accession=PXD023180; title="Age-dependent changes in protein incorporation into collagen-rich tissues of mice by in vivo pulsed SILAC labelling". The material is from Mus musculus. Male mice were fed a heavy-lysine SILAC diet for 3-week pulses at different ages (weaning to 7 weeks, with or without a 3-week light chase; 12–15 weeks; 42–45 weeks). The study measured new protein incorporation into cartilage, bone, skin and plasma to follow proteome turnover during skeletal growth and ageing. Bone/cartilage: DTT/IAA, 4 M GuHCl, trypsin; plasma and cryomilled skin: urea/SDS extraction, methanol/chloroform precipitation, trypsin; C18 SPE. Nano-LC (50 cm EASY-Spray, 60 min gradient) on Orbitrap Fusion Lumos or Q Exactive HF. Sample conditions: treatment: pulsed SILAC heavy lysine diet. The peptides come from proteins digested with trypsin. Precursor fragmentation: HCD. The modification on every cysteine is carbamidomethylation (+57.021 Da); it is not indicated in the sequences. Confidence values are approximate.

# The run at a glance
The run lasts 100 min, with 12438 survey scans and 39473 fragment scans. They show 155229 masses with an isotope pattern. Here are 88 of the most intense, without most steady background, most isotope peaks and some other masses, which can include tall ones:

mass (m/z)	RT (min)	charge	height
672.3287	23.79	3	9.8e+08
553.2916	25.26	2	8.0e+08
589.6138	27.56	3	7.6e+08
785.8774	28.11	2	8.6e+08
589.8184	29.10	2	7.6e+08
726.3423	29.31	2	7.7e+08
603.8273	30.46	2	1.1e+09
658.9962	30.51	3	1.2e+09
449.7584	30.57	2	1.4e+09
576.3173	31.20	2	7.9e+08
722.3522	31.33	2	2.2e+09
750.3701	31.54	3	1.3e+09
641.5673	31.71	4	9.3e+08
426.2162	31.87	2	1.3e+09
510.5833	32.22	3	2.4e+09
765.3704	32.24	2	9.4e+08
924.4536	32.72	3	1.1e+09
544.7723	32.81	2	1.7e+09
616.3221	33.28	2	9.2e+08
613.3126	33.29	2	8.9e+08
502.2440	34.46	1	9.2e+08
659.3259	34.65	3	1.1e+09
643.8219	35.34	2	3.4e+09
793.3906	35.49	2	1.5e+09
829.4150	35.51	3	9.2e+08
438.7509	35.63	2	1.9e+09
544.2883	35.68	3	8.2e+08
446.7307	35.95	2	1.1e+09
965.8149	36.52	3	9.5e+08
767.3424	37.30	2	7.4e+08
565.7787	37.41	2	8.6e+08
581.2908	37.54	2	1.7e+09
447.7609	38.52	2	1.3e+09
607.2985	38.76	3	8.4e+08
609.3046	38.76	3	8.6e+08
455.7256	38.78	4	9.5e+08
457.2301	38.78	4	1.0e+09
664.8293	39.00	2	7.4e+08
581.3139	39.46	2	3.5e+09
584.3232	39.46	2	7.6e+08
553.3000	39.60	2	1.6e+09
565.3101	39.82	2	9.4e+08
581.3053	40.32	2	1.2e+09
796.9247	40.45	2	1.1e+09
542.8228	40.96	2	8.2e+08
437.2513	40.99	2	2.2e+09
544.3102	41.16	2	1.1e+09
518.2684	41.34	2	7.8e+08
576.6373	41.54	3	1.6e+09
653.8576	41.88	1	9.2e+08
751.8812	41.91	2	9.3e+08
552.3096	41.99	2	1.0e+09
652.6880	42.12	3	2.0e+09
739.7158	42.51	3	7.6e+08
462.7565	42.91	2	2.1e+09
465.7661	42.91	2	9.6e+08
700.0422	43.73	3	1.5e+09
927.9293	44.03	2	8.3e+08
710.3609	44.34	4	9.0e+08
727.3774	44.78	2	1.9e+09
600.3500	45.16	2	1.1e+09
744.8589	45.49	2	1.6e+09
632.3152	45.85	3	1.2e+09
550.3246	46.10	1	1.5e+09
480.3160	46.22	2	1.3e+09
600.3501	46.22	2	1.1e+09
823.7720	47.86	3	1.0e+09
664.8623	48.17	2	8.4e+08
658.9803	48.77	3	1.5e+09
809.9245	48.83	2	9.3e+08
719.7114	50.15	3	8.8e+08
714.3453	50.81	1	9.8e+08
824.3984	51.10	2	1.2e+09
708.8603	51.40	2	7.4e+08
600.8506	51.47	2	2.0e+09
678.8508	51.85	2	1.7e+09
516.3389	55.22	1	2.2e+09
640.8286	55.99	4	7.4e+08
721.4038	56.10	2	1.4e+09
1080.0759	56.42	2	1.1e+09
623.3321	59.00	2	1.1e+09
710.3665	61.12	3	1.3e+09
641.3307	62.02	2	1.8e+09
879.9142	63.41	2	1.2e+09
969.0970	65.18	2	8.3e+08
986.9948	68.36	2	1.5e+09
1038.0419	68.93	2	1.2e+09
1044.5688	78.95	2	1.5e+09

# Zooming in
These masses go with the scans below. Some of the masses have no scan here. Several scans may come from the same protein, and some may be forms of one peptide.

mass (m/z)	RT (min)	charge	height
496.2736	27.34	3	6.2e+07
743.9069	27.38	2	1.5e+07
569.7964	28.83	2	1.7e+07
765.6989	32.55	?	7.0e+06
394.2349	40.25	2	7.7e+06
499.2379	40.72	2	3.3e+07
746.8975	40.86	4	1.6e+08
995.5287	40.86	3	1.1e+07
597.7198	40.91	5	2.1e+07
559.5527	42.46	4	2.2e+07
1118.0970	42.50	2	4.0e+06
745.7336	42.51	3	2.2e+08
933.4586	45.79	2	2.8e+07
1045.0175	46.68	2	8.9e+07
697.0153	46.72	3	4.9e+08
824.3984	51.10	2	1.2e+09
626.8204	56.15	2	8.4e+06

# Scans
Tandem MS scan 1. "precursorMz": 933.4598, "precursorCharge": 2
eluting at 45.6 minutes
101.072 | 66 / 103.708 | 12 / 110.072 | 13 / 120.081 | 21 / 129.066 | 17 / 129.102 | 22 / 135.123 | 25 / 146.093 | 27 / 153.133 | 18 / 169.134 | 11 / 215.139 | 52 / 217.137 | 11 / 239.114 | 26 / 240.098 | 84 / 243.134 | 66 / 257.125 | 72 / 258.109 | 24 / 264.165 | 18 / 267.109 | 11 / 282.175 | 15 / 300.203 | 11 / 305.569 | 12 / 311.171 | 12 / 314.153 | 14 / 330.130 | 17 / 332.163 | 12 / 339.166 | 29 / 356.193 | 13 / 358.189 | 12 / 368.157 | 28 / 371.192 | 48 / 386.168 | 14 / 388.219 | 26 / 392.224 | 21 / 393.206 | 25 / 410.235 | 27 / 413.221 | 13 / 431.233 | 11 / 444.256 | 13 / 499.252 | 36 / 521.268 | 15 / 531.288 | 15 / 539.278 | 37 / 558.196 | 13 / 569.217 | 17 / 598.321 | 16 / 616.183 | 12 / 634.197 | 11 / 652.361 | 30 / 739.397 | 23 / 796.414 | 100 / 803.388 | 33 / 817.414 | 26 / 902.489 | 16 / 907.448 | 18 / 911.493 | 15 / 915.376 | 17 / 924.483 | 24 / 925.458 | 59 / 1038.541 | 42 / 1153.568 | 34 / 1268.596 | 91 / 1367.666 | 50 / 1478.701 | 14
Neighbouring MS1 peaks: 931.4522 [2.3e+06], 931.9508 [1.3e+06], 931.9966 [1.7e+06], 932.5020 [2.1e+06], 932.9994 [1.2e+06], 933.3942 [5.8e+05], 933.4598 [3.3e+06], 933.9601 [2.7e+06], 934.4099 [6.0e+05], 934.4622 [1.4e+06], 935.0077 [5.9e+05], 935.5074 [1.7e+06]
Proposed sequence: LEQQVDDLEGSLEQEK[+6.0201] - very strong, 99%
Peaks accounted for: 796.414 (y7) | 1268.596 (y11) | 240.098 (int EQ-H2O) | 257.125 (int QQ) | 243.134 (b2) | 101.072 (immonium Q) | 925.458 (y8) | 215.139 (a2) | 1367.666 (y12) | 371.192 (b3) | 1038.541 (y9) | 539.278 (y4) | 499.252 (b4) | 1153.568 (y10) | 803.388 (y14-H2O^2) | 652.361 (y5) | 368.157 (int EQQ-H2O) | 410.235 (y3) | 135.123 (y1-H2O) | 393.206 (y3-NH3) | 258.109 (int EQ) | 739.397 (y6) | 392.224 (y3-H2O) | 153.133 (y1) | 264.165 (y2-H2O) | 907.448 (y8-H2O) | 330.130 (int VDD) | 598.321 (b5) | 521.268 (y4-H2O) | 282.175 (y2) | 1478.701 (y13-NH3) | 386.168 (int EQQ) | 356.193 (int QQV)

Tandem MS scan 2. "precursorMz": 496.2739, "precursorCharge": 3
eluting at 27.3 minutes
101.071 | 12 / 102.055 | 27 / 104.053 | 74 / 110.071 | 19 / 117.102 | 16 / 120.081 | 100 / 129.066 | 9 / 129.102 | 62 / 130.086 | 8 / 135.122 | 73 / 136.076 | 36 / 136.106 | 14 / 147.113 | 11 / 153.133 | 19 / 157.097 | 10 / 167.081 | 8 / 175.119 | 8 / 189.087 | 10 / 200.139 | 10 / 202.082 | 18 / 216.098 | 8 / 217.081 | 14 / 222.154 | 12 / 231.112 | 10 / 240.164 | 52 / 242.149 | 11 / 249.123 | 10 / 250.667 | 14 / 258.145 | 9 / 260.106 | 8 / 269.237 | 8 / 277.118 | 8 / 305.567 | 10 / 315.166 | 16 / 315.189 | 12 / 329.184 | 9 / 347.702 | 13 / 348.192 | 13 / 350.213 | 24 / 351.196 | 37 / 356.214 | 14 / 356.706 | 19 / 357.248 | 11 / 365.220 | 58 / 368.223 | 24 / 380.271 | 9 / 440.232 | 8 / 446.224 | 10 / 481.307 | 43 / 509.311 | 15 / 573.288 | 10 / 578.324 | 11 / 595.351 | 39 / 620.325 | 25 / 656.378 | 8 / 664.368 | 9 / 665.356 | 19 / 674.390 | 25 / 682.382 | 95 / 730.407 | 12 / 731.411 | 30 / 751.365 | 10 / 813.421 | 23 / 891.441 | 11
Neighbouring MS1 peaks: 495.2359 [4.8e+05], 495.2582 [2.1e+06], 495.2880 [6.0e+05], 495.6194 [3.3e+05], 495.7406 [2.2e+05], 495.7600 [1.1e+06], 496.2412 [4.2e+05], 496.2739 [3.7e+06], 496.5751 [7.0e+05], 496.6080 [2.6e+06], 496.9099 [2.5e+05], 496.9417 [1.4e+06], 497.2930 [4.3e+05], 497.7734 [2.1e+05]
Proposed sequence: K[+6.0201]K[+6.0201]EFEMSNLQSK[+6.0201] - very strong, 99%
Peaks accounted for: 120.081 (immonium F) | 682.382 (y6) | 104.053 (immonium M) | 135.122 (b2^2) | 240.164 (y2) | 481.307 (y4) | 595.351 (y5) | 351.196 (y3-NH3) | 102.055 (immonium E) | 674.390 (b5) | 350.213 (y3-H2O) | 368.223 (y3) | 813.421 (y7) | 153.133 (y1) | 665.356 (y6-NH3) | 202.082 (int SN) | 315.166 (int SNL) | 136.106 (y1-NH3) | 101.071 (immonium Q) | 222.154 (y2-H2O) | 578.324 (y5-NH3) | 242.149 (int LQ) | 249.123 (int EF-CO) | 380.271 (b3-H2O) | 329.184 (b5-NH3^2) | 664.368 (y6-H2O) | 269.237 (b2) | 277.118 (int EF) | 216.098 (int QS) | 656.378 (b5-H2O)

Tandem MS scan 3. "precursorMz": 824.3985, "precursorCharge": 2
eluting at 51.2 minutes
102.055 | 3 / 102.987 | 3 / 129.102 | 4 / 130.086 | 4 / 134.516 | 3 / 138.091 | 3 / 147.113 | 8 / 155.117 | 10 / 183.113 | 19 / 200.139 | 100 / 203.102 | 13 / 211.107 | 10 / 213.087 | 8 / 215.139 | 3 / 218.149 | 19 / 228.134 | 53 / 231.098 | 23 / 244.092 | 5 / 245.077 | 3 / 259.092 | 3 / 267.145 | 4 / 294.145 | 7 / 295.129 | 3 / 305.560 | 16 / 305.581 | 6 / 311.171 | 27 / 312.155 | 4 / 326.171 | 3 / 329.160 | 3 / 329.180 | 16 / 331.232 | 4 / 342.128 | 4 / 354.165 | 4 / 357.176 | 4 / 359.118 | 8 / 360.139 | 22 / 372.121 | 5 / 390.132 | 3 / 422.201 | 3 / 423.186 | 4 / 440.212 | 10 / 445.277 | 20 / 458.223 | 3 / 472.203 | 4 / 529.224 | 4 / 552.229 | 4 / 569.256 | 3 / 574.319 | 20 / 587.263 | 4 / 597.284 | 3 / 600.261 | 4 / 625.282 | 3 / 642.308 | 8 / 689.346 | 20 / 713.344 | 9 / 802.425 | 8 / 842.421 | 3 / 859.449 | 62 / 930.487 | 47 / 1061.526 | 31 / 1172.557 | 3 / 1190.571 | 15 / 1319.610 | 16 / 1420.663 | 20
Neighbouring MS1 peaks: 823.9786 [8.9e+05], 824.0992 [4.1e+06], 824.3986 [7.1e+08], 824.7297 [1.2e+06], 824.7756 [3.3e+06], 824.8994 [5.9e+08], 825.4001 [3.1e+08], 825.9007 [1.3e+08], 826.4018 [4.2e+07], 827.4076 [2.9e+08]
Proposed sequence: NLTEEMAGLDENIAK - very strong, 99%
Peaks accounted for: 200.139 (a2) | 859.449 (y8) | 228.134 (b2) | 930.487 (y9) | 1061.526 (y10) | 311.171 (b3-H2O) | 231.098 (int TE) | 360.139 (int TEE) | 1420.663 (y13) | 574.319 (y5) | 445.277 (y4) | 689.346 (y6) | 218.149 (y2) | 329.180 (b3) | 1319.610 (y12) | 1190.571 (y11) | 203.102 (int TE-CO) | 211.107 (b2-NH3) | 440.212 (b4-H2O) | 359.118 (int DEN) | 147.113 (y1) | 802.425 (y7) | 213.087 (int TE-H2O) | 372.121 (int EEM-H2O) | 244.092 (int EN) | 357.176 (int ENI) | 342.128 (int TEE-H2O) | 129.102 (y1-H2O) | 312.155 (b3-NH3) | 130.086 (y1-NH3) | 331.232 (y3) | 587.263 (b5) | 472.203 (int LDEN) | 458.223 (b4) | 842.421 (y8-NH3) | 102.055 (immonium E) | 259.092 (int EE) | 390.132 (int EEM) | 569.256 (b5-H2O) | 1172.557 (y11-H2O) | 245.077 (int DE) | 215.139 (int LT)

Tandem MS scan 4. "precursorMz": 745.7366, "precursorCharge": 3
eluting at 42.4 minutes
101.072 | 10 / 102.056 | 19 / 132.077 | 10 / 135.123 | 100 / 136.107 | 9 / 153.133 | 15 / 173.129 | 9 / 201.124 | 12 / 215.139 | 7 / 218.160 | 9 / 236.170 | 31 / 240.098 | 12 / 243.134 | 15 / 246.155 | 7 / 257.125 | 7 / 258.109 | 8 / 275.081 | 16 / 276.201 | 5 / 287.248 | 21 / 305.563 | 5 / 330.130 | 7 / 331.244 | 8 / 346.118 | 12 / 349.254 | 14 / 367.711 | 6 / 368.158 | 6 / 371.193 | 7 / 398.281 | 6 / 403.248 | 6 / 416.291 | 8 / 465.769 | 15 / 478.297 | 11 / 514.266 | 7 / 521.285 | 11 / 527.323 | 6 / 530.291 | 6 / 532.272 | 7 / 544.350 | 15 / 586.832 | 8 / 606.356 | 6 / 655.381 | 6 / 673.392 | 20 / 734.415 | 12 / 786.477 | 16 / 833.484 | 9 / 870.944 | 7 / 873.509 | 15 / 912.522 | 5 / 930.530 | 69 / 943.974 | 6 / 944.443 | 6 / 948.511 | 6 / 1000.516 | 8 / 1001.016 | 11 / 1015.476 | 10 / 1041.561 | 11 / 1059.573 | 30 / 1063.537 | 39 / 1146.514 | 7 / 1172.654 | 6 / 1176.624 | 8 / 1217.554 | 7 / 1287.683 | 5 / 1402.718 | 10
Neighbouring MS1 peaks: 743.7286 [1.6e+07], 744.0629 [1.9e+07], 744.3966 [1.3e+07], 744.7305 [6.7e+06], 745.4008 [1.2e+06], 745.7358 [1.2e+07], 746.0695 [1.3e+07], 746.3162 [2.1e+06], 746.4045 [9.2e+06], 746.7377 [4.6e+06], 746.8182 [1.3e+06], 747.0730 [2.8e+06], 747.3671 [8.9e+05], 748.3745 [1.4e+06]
Proposed sequence: TK[+6.0201]LEQQVDDLEGSLEQEK[+6.0201]K[+6.0201] - very strong, 99%
Peaks accounted for: 135.123 (y1-H2O) | 930.530 (y8) | 1063.537 (b9) | 236.170 (b2) | 1059.573 (y9) | 287.248 (y2) | 673.392 (y5) | 102.056 (immonium E) | 786.477 (y6) | 465.769 (y8^2) | 544.350 (y4) | 873.509 (y7) | 153.133 (y1) | 243.134 (int LE) | 349.254 (b3) | 734.415 (b6) | 240.098 (int EQ-H2O) | 201.124 (int SL) | 1001.016 (y17^2 iso1) | 521.285 (y9-H2O^2) | 1041.561 (y9-H2O) | 478.297 (b4) | 1402.718 (y12) | 101.072 (immonium Q) | 833.484 (b7) | 136.107 (y1-NH3) | 218.160 (b2-H2O) | 173.129 (int SL-CO) | 586.832 (y10^2) | 1176.624 (b10) | 1000.516 (y17^2) | 416.291 (y3) | 331.244 (b3-H2O) | 258.109 (int EQ) | 870.944 (y15-NH3^2) | 532.272 (b9^2) | 215.139 (int LE-CO) | 371.193 (int LEQ) | 257.125 (int QQ) | 330.130 (int VDD) | 606.356 (b5) | 1172.654 (y10) | 655.381 (y5-H2O) | 367.711 (b6^2) | 948.511 (b8) | 943.974 (y16^2) | 398.281 (y3-H2O) | 527.323 (y4-NH3) | 530.291 (y9^2) | 912.522 (y8-H2O) | 1287.683 (y11)

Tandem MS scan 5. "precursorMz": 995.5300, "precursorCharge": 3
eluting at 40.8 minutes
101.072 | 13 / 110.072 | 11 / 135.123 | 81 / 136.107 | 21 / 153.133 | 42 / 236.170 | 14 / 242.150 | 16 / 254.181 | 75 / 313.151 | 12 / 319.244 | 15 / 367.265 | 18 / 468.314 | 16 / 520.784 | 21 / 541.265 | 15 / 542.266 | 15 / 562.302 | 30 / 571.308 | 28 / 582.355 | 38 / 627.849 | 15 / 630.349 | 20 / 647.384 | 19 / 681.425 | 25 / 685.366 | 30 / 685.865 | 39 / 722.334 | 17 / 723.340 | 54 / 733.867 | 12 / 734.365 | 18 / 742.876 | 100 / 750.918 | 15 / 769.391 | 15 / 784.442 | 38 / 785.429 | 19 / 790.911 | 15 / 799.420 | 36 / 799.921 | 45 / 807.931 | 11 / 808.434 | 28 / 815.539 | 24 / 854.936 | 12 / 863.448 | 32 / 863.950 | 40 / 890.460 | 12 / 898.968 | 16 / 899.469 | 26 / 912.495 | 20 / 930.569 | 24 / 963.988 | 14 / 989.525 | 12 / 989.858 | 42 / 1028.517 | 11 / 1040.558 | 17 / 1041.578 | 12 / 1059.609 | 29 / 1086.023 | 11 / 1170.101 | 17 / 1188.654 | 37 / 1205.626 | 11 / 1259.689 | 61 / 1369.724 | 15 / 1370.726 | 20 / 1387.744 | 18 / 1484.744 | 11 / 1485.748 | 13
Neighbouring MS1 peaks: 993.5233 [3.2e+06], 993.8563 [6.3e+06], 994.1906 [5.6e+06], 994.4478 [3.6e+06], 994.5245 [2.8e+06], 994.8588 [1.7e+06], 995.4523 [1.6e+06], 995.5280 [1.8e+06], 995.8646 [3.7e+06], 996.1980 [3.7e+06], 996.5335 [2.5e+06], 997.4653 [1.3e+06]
Proposed sequence: K[+6.0201]ALQEAHQQTLDDLQAEEDK[+6.0201]VNTLTK[+6.0201] - very strong, 99%
Peaks accounted for: 742.876 (b13^2) | 135.123 (y1-H2O) | 254.181 (y2) | 1259.689 (y11) | 799.921 (y14-NH3^2) | 989.858 (parent-NH3^3) | 153.133 (y1) | 863.950 (b15^2 iso1) | 685.865 (y12-NH3^2) | 582.355 (y5) | 784.442 (b7) | 1188.654 (y10) | 799.420 (b14^2) | 863.448 (b15^2) | 685.366 (b12^2) | 562.302 (b10-H2O^2) | 1059.609 (y9) | 808.434 (y14^2) | 571.308 (b10^2) | 899.469 (b16^2 iso1) | 681.425 (y6) | 815.539 (y7) | 930.569 (y8) | 136.107 (y1-NH3) | 520.784 (b9^2) | 912.495 (b8) | 1370.726 (y12-NH3) | 630.349 (y11^2) | 647.384 (b6) | 734.365 (b13-NH3^2) | 367.265 (y3) | 1387.744 (y12) | 1040.558 (b9) | 898.968 (b16^2) | 468.314 (y4) | 242.150 (int LQ) | 627.849 (b11^2) | 1369.724 (b12) | 319.244 (b3) | 750.918 (y13^2) | 790.911 (b14-NH3^2) | 236.170 (y2-H2O) | 101.072 (immonium Q) | 1485.748 (b13 iso1) | 989.525 (parent-H2O^3) | 733.867 (b13-H2O^2) | 890.460 (b16-NH3^2) | 854.936 (b15-NH3^2) | 110.072 (immonium H) | 1484.744 (b13)

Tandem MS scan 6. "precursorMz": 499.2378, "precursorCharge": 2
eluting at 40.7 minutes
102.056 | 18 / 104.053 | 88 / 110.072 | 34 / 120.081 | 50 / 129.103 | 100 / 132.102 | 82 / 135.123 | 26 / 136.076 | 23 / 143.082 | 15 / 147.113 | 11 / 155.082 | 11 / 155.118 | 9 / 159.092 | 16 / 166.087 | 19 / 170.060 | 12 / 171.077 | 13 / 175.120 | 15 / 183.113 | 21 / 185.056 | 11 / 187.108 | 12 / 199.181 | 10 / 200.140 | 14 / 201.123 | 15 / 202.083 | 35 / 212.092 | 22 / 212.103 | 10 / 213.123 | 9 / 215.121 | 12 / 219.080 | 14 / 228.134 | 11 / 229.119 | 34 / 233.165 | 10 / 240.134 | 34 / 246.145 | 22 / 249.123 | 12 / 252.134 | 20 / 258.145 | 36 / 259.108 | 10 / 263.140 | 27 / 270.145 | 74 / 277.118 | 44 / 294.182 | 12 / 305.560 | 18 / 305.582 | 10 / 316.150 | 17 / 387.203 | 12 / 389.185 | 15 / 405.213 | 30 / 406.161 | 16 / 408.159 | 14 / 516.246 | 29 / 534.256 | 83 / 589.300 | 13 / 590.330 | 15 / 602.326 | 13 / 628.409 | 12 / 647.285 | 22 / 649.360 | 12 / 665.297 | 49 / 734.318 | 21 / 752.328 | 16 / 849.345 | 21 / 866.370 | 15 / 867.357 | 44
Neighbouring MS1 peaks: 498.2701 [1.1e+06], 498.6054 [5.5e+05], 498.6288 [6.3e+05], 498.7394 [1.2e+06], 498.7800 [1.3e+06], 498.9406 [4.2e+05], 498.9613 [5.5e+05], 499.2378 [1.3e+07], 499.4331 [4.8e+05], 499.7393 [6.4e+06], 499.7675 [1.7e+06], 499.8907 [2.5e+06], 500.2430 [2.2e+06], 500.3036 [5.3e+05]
Proposed sequence: KEFEMSNL - very strong, 99%
Peaks accounted for: 104.053 (immonium M) | 534.256 (b4) | 132.102 (y1) | 120.081 (immonium F) | 665.297 (b5) | 277.118 (int EF) | 258.145 (b2) | 202.083 (int SN) | 229.119 (y2-NH3) | 240.134 (b2-H2O) | 405.213 (b3) | 516.246 (b4-H2O) | 647.285 (b5-H2O) | 246.145 (y2) | 734.318 (b6-H2O) | 849.345 (b7-NH3) | 102.056 (immonium E) | 316.150 (y3-NH3) | 752.328 (b6) | 406.161 (int EFE) | 866.370 (b7) | 408.159 (int FEM) | 219.080 (int MS) | 249.123 (int EF-CO) | 387.203 (b3-H2O) | 228.134 (y2-H2O) | 259.108 (int EF-H2O)

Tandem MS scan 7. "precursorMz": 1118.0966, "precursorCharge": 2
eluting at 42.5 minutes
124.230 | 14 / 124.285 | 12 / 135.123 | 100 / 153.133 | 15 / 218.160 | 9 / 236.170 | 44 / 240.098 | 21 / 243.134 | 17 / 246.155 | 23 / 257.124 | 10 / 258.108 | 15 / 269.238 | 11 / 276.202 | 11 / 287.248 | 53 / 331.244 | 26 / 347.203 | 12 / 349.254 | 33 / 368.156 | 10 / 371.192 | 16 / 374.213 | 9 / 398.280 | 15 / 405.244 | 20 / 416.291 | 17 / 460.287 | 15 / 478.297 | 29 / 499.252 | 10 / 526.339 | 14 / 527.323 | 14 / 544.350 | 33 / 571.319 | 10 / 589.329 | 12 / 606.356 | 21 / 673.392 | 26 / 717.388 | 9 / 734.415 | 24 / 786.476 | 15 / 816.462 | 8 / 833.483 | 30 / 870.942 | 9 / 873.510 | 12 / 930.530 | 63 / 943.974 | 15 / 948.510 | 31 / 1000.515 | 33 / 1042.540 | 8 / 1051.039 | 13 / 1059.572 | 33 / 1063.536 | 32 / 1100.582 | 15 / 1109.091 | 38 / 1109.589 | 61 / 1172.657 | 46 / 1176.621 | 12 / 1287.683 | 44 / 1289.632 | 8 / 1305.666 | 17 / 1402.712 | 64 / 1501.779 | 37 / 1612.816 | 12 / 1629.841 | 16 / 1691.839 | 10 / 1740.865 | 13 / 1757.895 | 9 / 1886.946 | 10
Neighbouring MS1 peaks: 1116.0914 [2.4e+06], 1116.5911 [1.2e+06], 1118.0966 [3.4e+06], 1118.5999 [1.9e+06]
Same neutral mass as scan 4, at another charge and at about the same time. Recurring here: that scan's y7, y8, y9, y10, y11, y12, y16^2 and y17^2.
Proposed sequence: TK[+6.0201]LEQQVDDLEGSLEQEK[+6.0201]K[+6.0201] - very strong, 99%
Peaks accounted for: 135.123 (y1-H2O) | 1402.712 (y12) | 930.530 (y8) | 1109.589 (parent-NH3^2) | 287.248 (y2) | 1172.657 (y10) | 1287.683 (y11) | 236.170 (b2) | 1109.091 (parent-H2O^2) | 1501.779 (y13) | 1059.572 (y9) | 1000.515 (y17^2) | 349.254 (b3) | 544.350 (y4) | 1063.536 (b9) | 948.510 (b8) | 833.483 (b7) | 478.297 (b4) | 673.392 (y5) | 331.244 (b3-H2O) | 734.415 (b6) | 606.356 (b5) | 240.098 (int EQ-H2O) | 243.134 (int LE) | 416.291 (y3) | 1305.666 (b11) | 371.192 (int LEQ) | 1629.841 (y14) | 153.133 (y1) | 258.108 (int EQ) | 786.476 (y6) | 398.280 (y3-H2O) | 460.287 (b4-H2O) | 943.974 (y16^2) | 526.339 (y4-H2O) | 527.323 (y4-NH3) | 1740.865 (y15-NH3) | 873.510 (y7) | 1612.816 (y14-NH3) | 1176.621 (b10) | 589.329 (b5-NH3) | 269.238 (y2-H2O) | 1886.946 (y16) | 257.124 (int QQ) | 1691.839 (b15) | 499.252 (int LEQQ) | 870.942 (y15-NH3^2) | 1757.895 (y15) | 717.388 (b6-NH3) | 218.160 (b2-H2O) | 1042.540 (y9-NH3) | 816.462 (b7-NH3)

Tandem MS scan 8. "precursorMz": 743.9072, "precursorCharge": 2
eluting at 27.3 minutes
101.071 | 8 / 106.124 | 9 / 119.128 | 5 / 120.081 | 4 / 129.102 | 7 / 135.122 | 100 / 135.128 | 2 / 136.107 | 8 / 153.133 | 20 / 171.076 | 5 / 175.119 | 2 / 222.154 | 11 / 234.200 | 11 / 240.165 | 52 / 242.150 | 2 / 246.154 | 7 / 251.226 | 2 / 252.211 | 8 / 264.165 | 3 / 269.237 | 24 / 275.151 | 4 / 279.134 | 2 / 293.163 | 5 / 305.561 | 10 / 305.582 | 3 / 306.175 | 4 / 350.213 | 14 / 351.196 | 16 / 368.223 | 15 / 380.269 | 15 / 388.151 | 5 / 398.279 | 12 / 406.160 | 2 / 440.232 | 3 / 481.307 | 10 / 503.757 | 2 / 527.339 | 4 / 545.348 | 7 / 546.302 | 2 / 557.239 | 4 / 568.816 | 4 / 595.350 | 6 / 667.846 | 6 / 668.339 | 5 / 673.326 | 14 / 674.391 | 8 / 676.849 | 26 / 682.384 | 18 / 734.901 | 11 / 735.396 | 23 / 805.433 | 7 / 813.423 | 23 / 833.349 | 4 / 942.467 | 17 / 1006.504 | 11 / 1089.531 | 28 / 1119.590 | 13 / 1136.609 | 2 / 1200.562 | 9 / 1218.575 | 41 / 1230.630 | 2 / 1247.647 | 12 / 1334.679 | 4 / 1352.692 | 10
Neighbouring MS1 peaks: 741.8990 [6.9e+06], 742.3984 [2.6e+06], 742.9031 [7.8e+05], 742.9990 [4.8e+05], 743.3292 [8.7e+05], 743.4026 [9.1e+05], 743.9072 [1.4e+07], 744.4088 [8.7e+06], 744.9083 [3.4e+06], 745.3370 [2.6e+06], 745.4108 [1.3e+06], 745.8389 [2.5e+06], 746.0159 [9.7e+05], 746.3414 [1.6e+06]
Same neutral mass as scan 2, in a different charge state and at about the same time. Shared peaks include that scan's b5, y1, y2, y3, y4, y5, y6 and y7.
Proposed sequence: K[+6.0201]K[+6.0201]EFEMSNLQSK[+6.0201] - very strong, 99%
Peaks accounted for: 135.122 (y1-H2O) | 240.165 (y2) | 1218.575 (y10) | 1089.531 (y9) | 676.849 (y11^2) | 269.237 (b2) | 735.396 (parent-NH3^2) | 813.423 (y7) | 153.133 (y1) | 682.384 (y6) | 942.467 (y8) | 351.196 (y3-NH3) | 380.269 (b3-H2O) | 368.223 (y3) | 350.213 (y3-H2O) | 1119.590 (b9) | 1247.647 (b10) | 398.279 (b3) | 222.154 (y2-H2O) | 734.901 (parent-H2O^2) | 1006.504 (b8) | 481.307 (y4) | 1352.692 (y11) | 1200.562 (y10-H2O) | 674.391 (b5) | 252.211 (b2-NH3) | 136.107 (y1-NH3) | 101.071 (immonium Q) | 246.154 (int K[+6.0201]E-H2O) | 805.433 (b6) | 545.348 (b4) | 595.350 (y5) | 667.846 (b11^2) | 668.339 (y11-NH3^2) | 388.151 (int EFE-H2O) | 120.081 (immonium F) | 1334.679 (b11) | 527.339 (b4-H2O) | 264.165 (int K[+6.0201]E) | 251.226 (b2-H2O) | 503.757 (b8^2) | 1230.630 (b10-NH3) | 406.160 (int EFE) | 242.150 (int LQ)

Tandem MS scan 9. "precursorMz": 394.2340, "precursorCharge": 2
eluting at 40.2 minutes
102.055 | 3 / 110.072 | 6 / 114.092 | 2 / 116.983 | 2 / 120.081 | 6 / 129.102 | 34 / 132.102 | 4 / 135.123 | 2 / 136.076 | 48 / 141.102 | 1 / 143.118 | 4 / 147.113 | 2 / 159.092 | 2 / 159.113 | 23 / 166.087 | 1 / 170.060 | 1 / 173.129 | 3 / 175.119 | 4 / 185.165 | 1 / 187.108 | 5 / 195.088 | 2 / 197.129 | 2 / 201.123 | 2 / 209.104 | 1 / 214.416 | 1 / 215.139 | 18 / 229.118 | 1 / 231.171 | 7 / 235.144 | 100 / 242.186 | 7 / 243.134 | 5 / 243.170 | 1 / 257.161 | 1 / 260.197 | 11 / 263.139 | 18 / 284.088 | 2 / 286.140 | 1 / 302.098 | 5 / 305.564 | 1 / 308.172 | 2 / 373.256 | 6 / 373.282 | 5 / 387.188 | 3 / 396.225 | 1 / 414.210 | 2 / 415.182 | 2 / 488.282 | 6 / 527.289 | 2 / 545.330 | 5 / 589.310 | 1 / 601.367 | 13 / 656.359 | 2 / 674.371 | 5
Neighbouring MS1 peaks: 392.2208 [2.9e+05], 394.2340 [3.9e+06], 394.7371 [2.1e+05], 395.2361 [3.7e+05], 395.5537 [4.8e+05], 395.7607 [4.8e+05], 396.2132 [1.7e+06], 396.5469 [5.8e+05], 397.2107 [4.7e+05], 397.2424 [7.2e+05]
Proposed sequence: LEGDLKL - strong, 85%
Peaks accounted for: 215.139 (a2) | 260.197 (y2) | 242.186 (y2-H2O) | 545.330 (y5) | 243.134 (b2) | 373.282 (y3) | 674.371 (y6) | 132.102 (y1) | 387.188 (a4) | 102.055 (immonium E) | 656.359 (b6) | 415.182 (b4) | 114.092 (y1-H2O) | 243.170 (y2-NH3)

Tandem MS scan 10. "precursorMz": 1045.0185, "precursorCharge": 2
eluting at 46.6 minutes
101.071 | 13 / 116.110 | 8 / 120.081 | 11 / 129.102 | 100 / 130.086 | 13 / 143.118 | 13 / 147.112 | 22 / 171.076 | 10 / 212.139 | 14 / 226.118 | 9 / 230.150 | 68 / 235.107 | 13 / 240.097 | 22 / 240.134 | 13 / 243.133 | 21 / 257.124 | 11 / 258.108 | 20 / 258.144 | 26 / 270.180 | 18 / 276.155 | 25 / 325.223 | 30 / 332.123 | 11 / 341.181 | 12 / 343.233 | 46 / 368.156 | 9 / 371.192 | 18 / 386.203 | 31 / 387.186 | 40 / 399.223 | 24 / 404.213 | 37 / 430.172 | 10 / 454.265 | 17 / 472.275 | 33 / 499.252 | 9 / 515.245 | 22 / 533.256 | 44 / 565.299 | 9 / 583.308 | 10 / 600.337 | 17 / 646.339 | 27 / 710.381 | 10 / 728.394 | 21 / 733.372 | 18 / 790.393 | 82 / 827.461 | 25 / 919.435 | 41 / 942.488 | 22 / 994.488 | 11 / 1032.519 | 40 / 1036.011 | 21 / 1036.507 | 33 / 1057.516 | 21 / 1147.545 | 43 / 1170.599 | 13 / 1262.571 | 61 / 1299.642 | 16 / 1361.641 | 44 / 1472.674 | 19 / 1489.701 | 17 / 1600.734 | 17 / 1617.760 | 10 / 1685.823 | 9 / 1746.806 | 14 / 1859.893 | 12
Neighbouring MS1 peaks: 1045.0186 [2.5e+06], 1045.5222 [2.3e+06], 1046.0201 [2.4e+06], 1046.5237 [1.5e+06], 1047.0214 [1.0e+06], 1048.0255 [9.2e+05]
Proposed sequence: TKLEQQVDDLEGSLEQEK - very strong, 99%
Peaks accounted for: 129.102 (y1-H2O) | 790.393 (y7) | 230.150 (b2) | 1262.571 (y11) | 343.233 (b3) | 533.256 (y4) | 1361.641 (y12) | 1147.545 (y10) | 919.435 (y8) | 387.186 (y3-NH3) | 1032.519 (y9) | 404.213 (y3) | 472.275 (b4) | 1036.507 (parent-NH3^2) | 386.203 (y3-H2O) | 325.223 (b3-H2O) | 646.339 (y5) | 258.144 (y2-H2O) | 276.155 (y2) | 827.461 (b7) | 240.097 (int EQ-H2O) | 942.488 (b8) | 147.112 (y1) | 515.245 (y4-H2O) | 243.133 (int LE) | 1057.516 (b9) | 728.394 (b6) | 1036.011 (parent-H2O^2) | 258.108 (int EQ) | 1472.674 (y13-NH3) | 733.372 (y6) | 371.192 (int LEQ) | 1489.701 (y13) | 1600.734 (y14-NH3) | 600.337 (b5) | 454.265 (b4-H2O) | 1299.642 (b11) | 212.139 (b2-H2O) | 1746.806 (y15) | 101.071 (immonium Q) | 1170.599 (b10) | 130.086 (y1-NH3) | 1859.893 (y16) | 257.124 (int QQ) | 994.488 (y17^2) | 1617.760 (y14) | 710.381 (b6-H2O) | 583.308 (b5-NH3) | 1685.823 (b15) | 499.252 (int LEQQ)

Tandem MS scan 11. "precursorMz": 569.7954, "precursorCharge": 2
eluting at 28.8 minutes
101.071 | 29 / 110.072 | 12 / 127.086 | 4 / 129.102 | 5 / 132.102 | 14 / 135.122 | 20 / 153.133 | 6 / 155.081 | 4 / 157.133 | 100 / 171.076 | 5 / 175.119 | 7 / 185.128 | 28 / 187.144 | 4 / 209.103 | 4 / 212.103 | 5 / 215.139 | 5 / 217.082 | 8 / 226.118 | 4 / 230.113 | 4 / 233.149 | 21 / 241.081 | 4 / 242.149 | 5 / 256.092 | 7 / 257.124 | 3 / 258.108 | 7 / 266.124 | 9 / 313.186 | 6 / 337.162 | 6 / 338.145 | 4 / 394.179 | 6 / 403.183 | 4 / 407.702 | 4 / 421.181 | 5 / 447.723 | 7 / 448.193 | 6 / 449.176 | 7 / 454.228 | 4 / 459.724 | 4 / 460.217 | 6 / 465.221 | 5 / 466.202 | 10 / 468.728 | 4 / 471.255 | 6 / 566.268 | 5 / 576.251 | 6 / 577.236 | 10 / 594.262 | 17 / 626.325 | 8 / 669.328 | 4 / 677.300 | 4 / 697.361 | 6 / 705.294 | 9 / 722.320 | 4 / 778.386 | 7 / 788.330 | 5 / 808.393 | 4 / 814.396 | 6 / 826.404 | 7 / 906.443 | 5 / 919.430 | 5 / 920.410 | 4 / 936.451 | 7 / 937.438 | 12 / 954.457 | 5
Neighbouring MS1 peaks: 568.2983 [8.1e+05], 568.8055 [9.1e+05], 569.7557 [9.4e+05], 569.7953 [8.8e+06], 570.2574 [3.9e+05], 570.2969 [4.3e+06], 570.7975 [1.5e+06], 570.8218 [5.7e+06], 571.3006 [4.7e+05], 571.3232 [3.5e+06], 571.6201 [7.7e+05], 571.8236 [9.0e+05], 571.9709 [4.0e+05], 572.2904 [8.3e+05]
Proposed sequence: ALQEAHQQTL - very strong, 99%
Peaks accounted for: 157.133 (a2) | 101.071 (immonium Q) | 185.128 (b2) | 233.149 (y2) | 132.102 (y1) | 937.438 (y8-NH3) | 110.072 (immonium H) | 466.202 (int QEAH) | 266.124 (int HQ) | 626.325 (y5) | 936.451 (y8-H2O) | 778.386 (b7) | 826.404 (y7) | 258.108 (int QE) | 697.361 (y6) | 471.255 (y4-H2O) | 313.186 (b3) | 337.162 (int AHQ) | 242.149 (int LQ) | 465.221 (int AHQQ) | 954.457 (y8) | 906.443 (b8) | 215.139 (y2-H2O) | 212.103 (int QT-H2O) | 468.728 (y8-H2O^2) | 338.145 (int EAH) | 209.103 (int AH) | 808.393 (y7-H2O) | 230.113 (int QT) | 257.124 (int QQ)

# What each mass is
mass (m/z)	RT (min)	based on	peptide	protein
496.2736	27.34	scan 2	K[+6.0201]K[+6.0201]EFEMSNLQSK[+6.0201]	Myh4 (or a close relative)
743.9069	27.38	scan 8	K[+6.0201]K[+6.0201]EFEMSNLQSK[+6.0201]	Myh4 (or a close relative)
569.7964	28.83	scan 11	ALQEAHQQTL	Myh4 (or a close relative)
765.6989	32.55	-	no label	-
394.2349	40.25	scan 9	LEGDLKL	Myh4 (or a close relative)
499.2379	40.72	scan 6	KEFEMSNL	Myh4 (or a close relative)
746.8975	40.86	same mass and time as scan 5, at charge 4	K[+6.0201]ALQEAHQQTLDDLQAEEDK[+6.0201]VNTLTK[+6.0201]	Myh4 (or a close relative)
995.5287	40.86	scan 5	K[+6.0201]ALQEAHQQTLDDLQAEEDK[+6.0201]VNTLTK[+6.0201]	Myh4 (or a close relative)
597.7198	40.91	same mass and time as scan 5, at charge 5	K[+6.0201]ALQEAHQQTLDDLQAEEDK[+6.0201]VNTLTK[+6.0201]	Myh4 (or a close relative)
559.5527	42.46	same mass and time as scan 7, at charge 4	TK[+6.0201]LEQQVDDLEGSLEQEK[+6.0201]K[+6.0201]	Myh4 (or a close relative)
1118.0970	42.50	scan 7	TK[+6.0201]LEQQVDDLEGSLEQEK[+6.0201]K[+6.0201]	Myh4 (or a close relative)
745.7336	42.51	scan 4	TK[+6.0201]LEQQVDDLEGSLEQEK[+6.0201]K[+6.0201]	Myh4 (or a close relative)
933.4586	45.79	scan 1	LEQQVDDLEGSLEQEK[+6.0201]	Myh4 (or a close relative)
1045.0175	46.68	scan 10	TKLEQQVDDLEGSLEQEK	Myh4 (or a close relative)
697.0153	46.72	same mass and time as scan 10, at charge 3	TKLEQQVDDLEGSLEQEK	Myh4 (or a close relative)
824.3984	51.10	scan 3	NLTEEMAGLDENIAK	Myh4 (or a close relative)
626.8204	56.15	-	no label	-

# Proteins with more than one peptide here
- Scans 1, 2, 3, 4, 5, 6, 7, 8, 9, 10 and 11: 9 peptides of Myosin-4 (Myh4, Q5SX39). These scans cover residues 981-995, 1001-1026, 1029-1047, 1059-1065 and 1086-1097 of its 1939 residues. Each could also come from a close relative.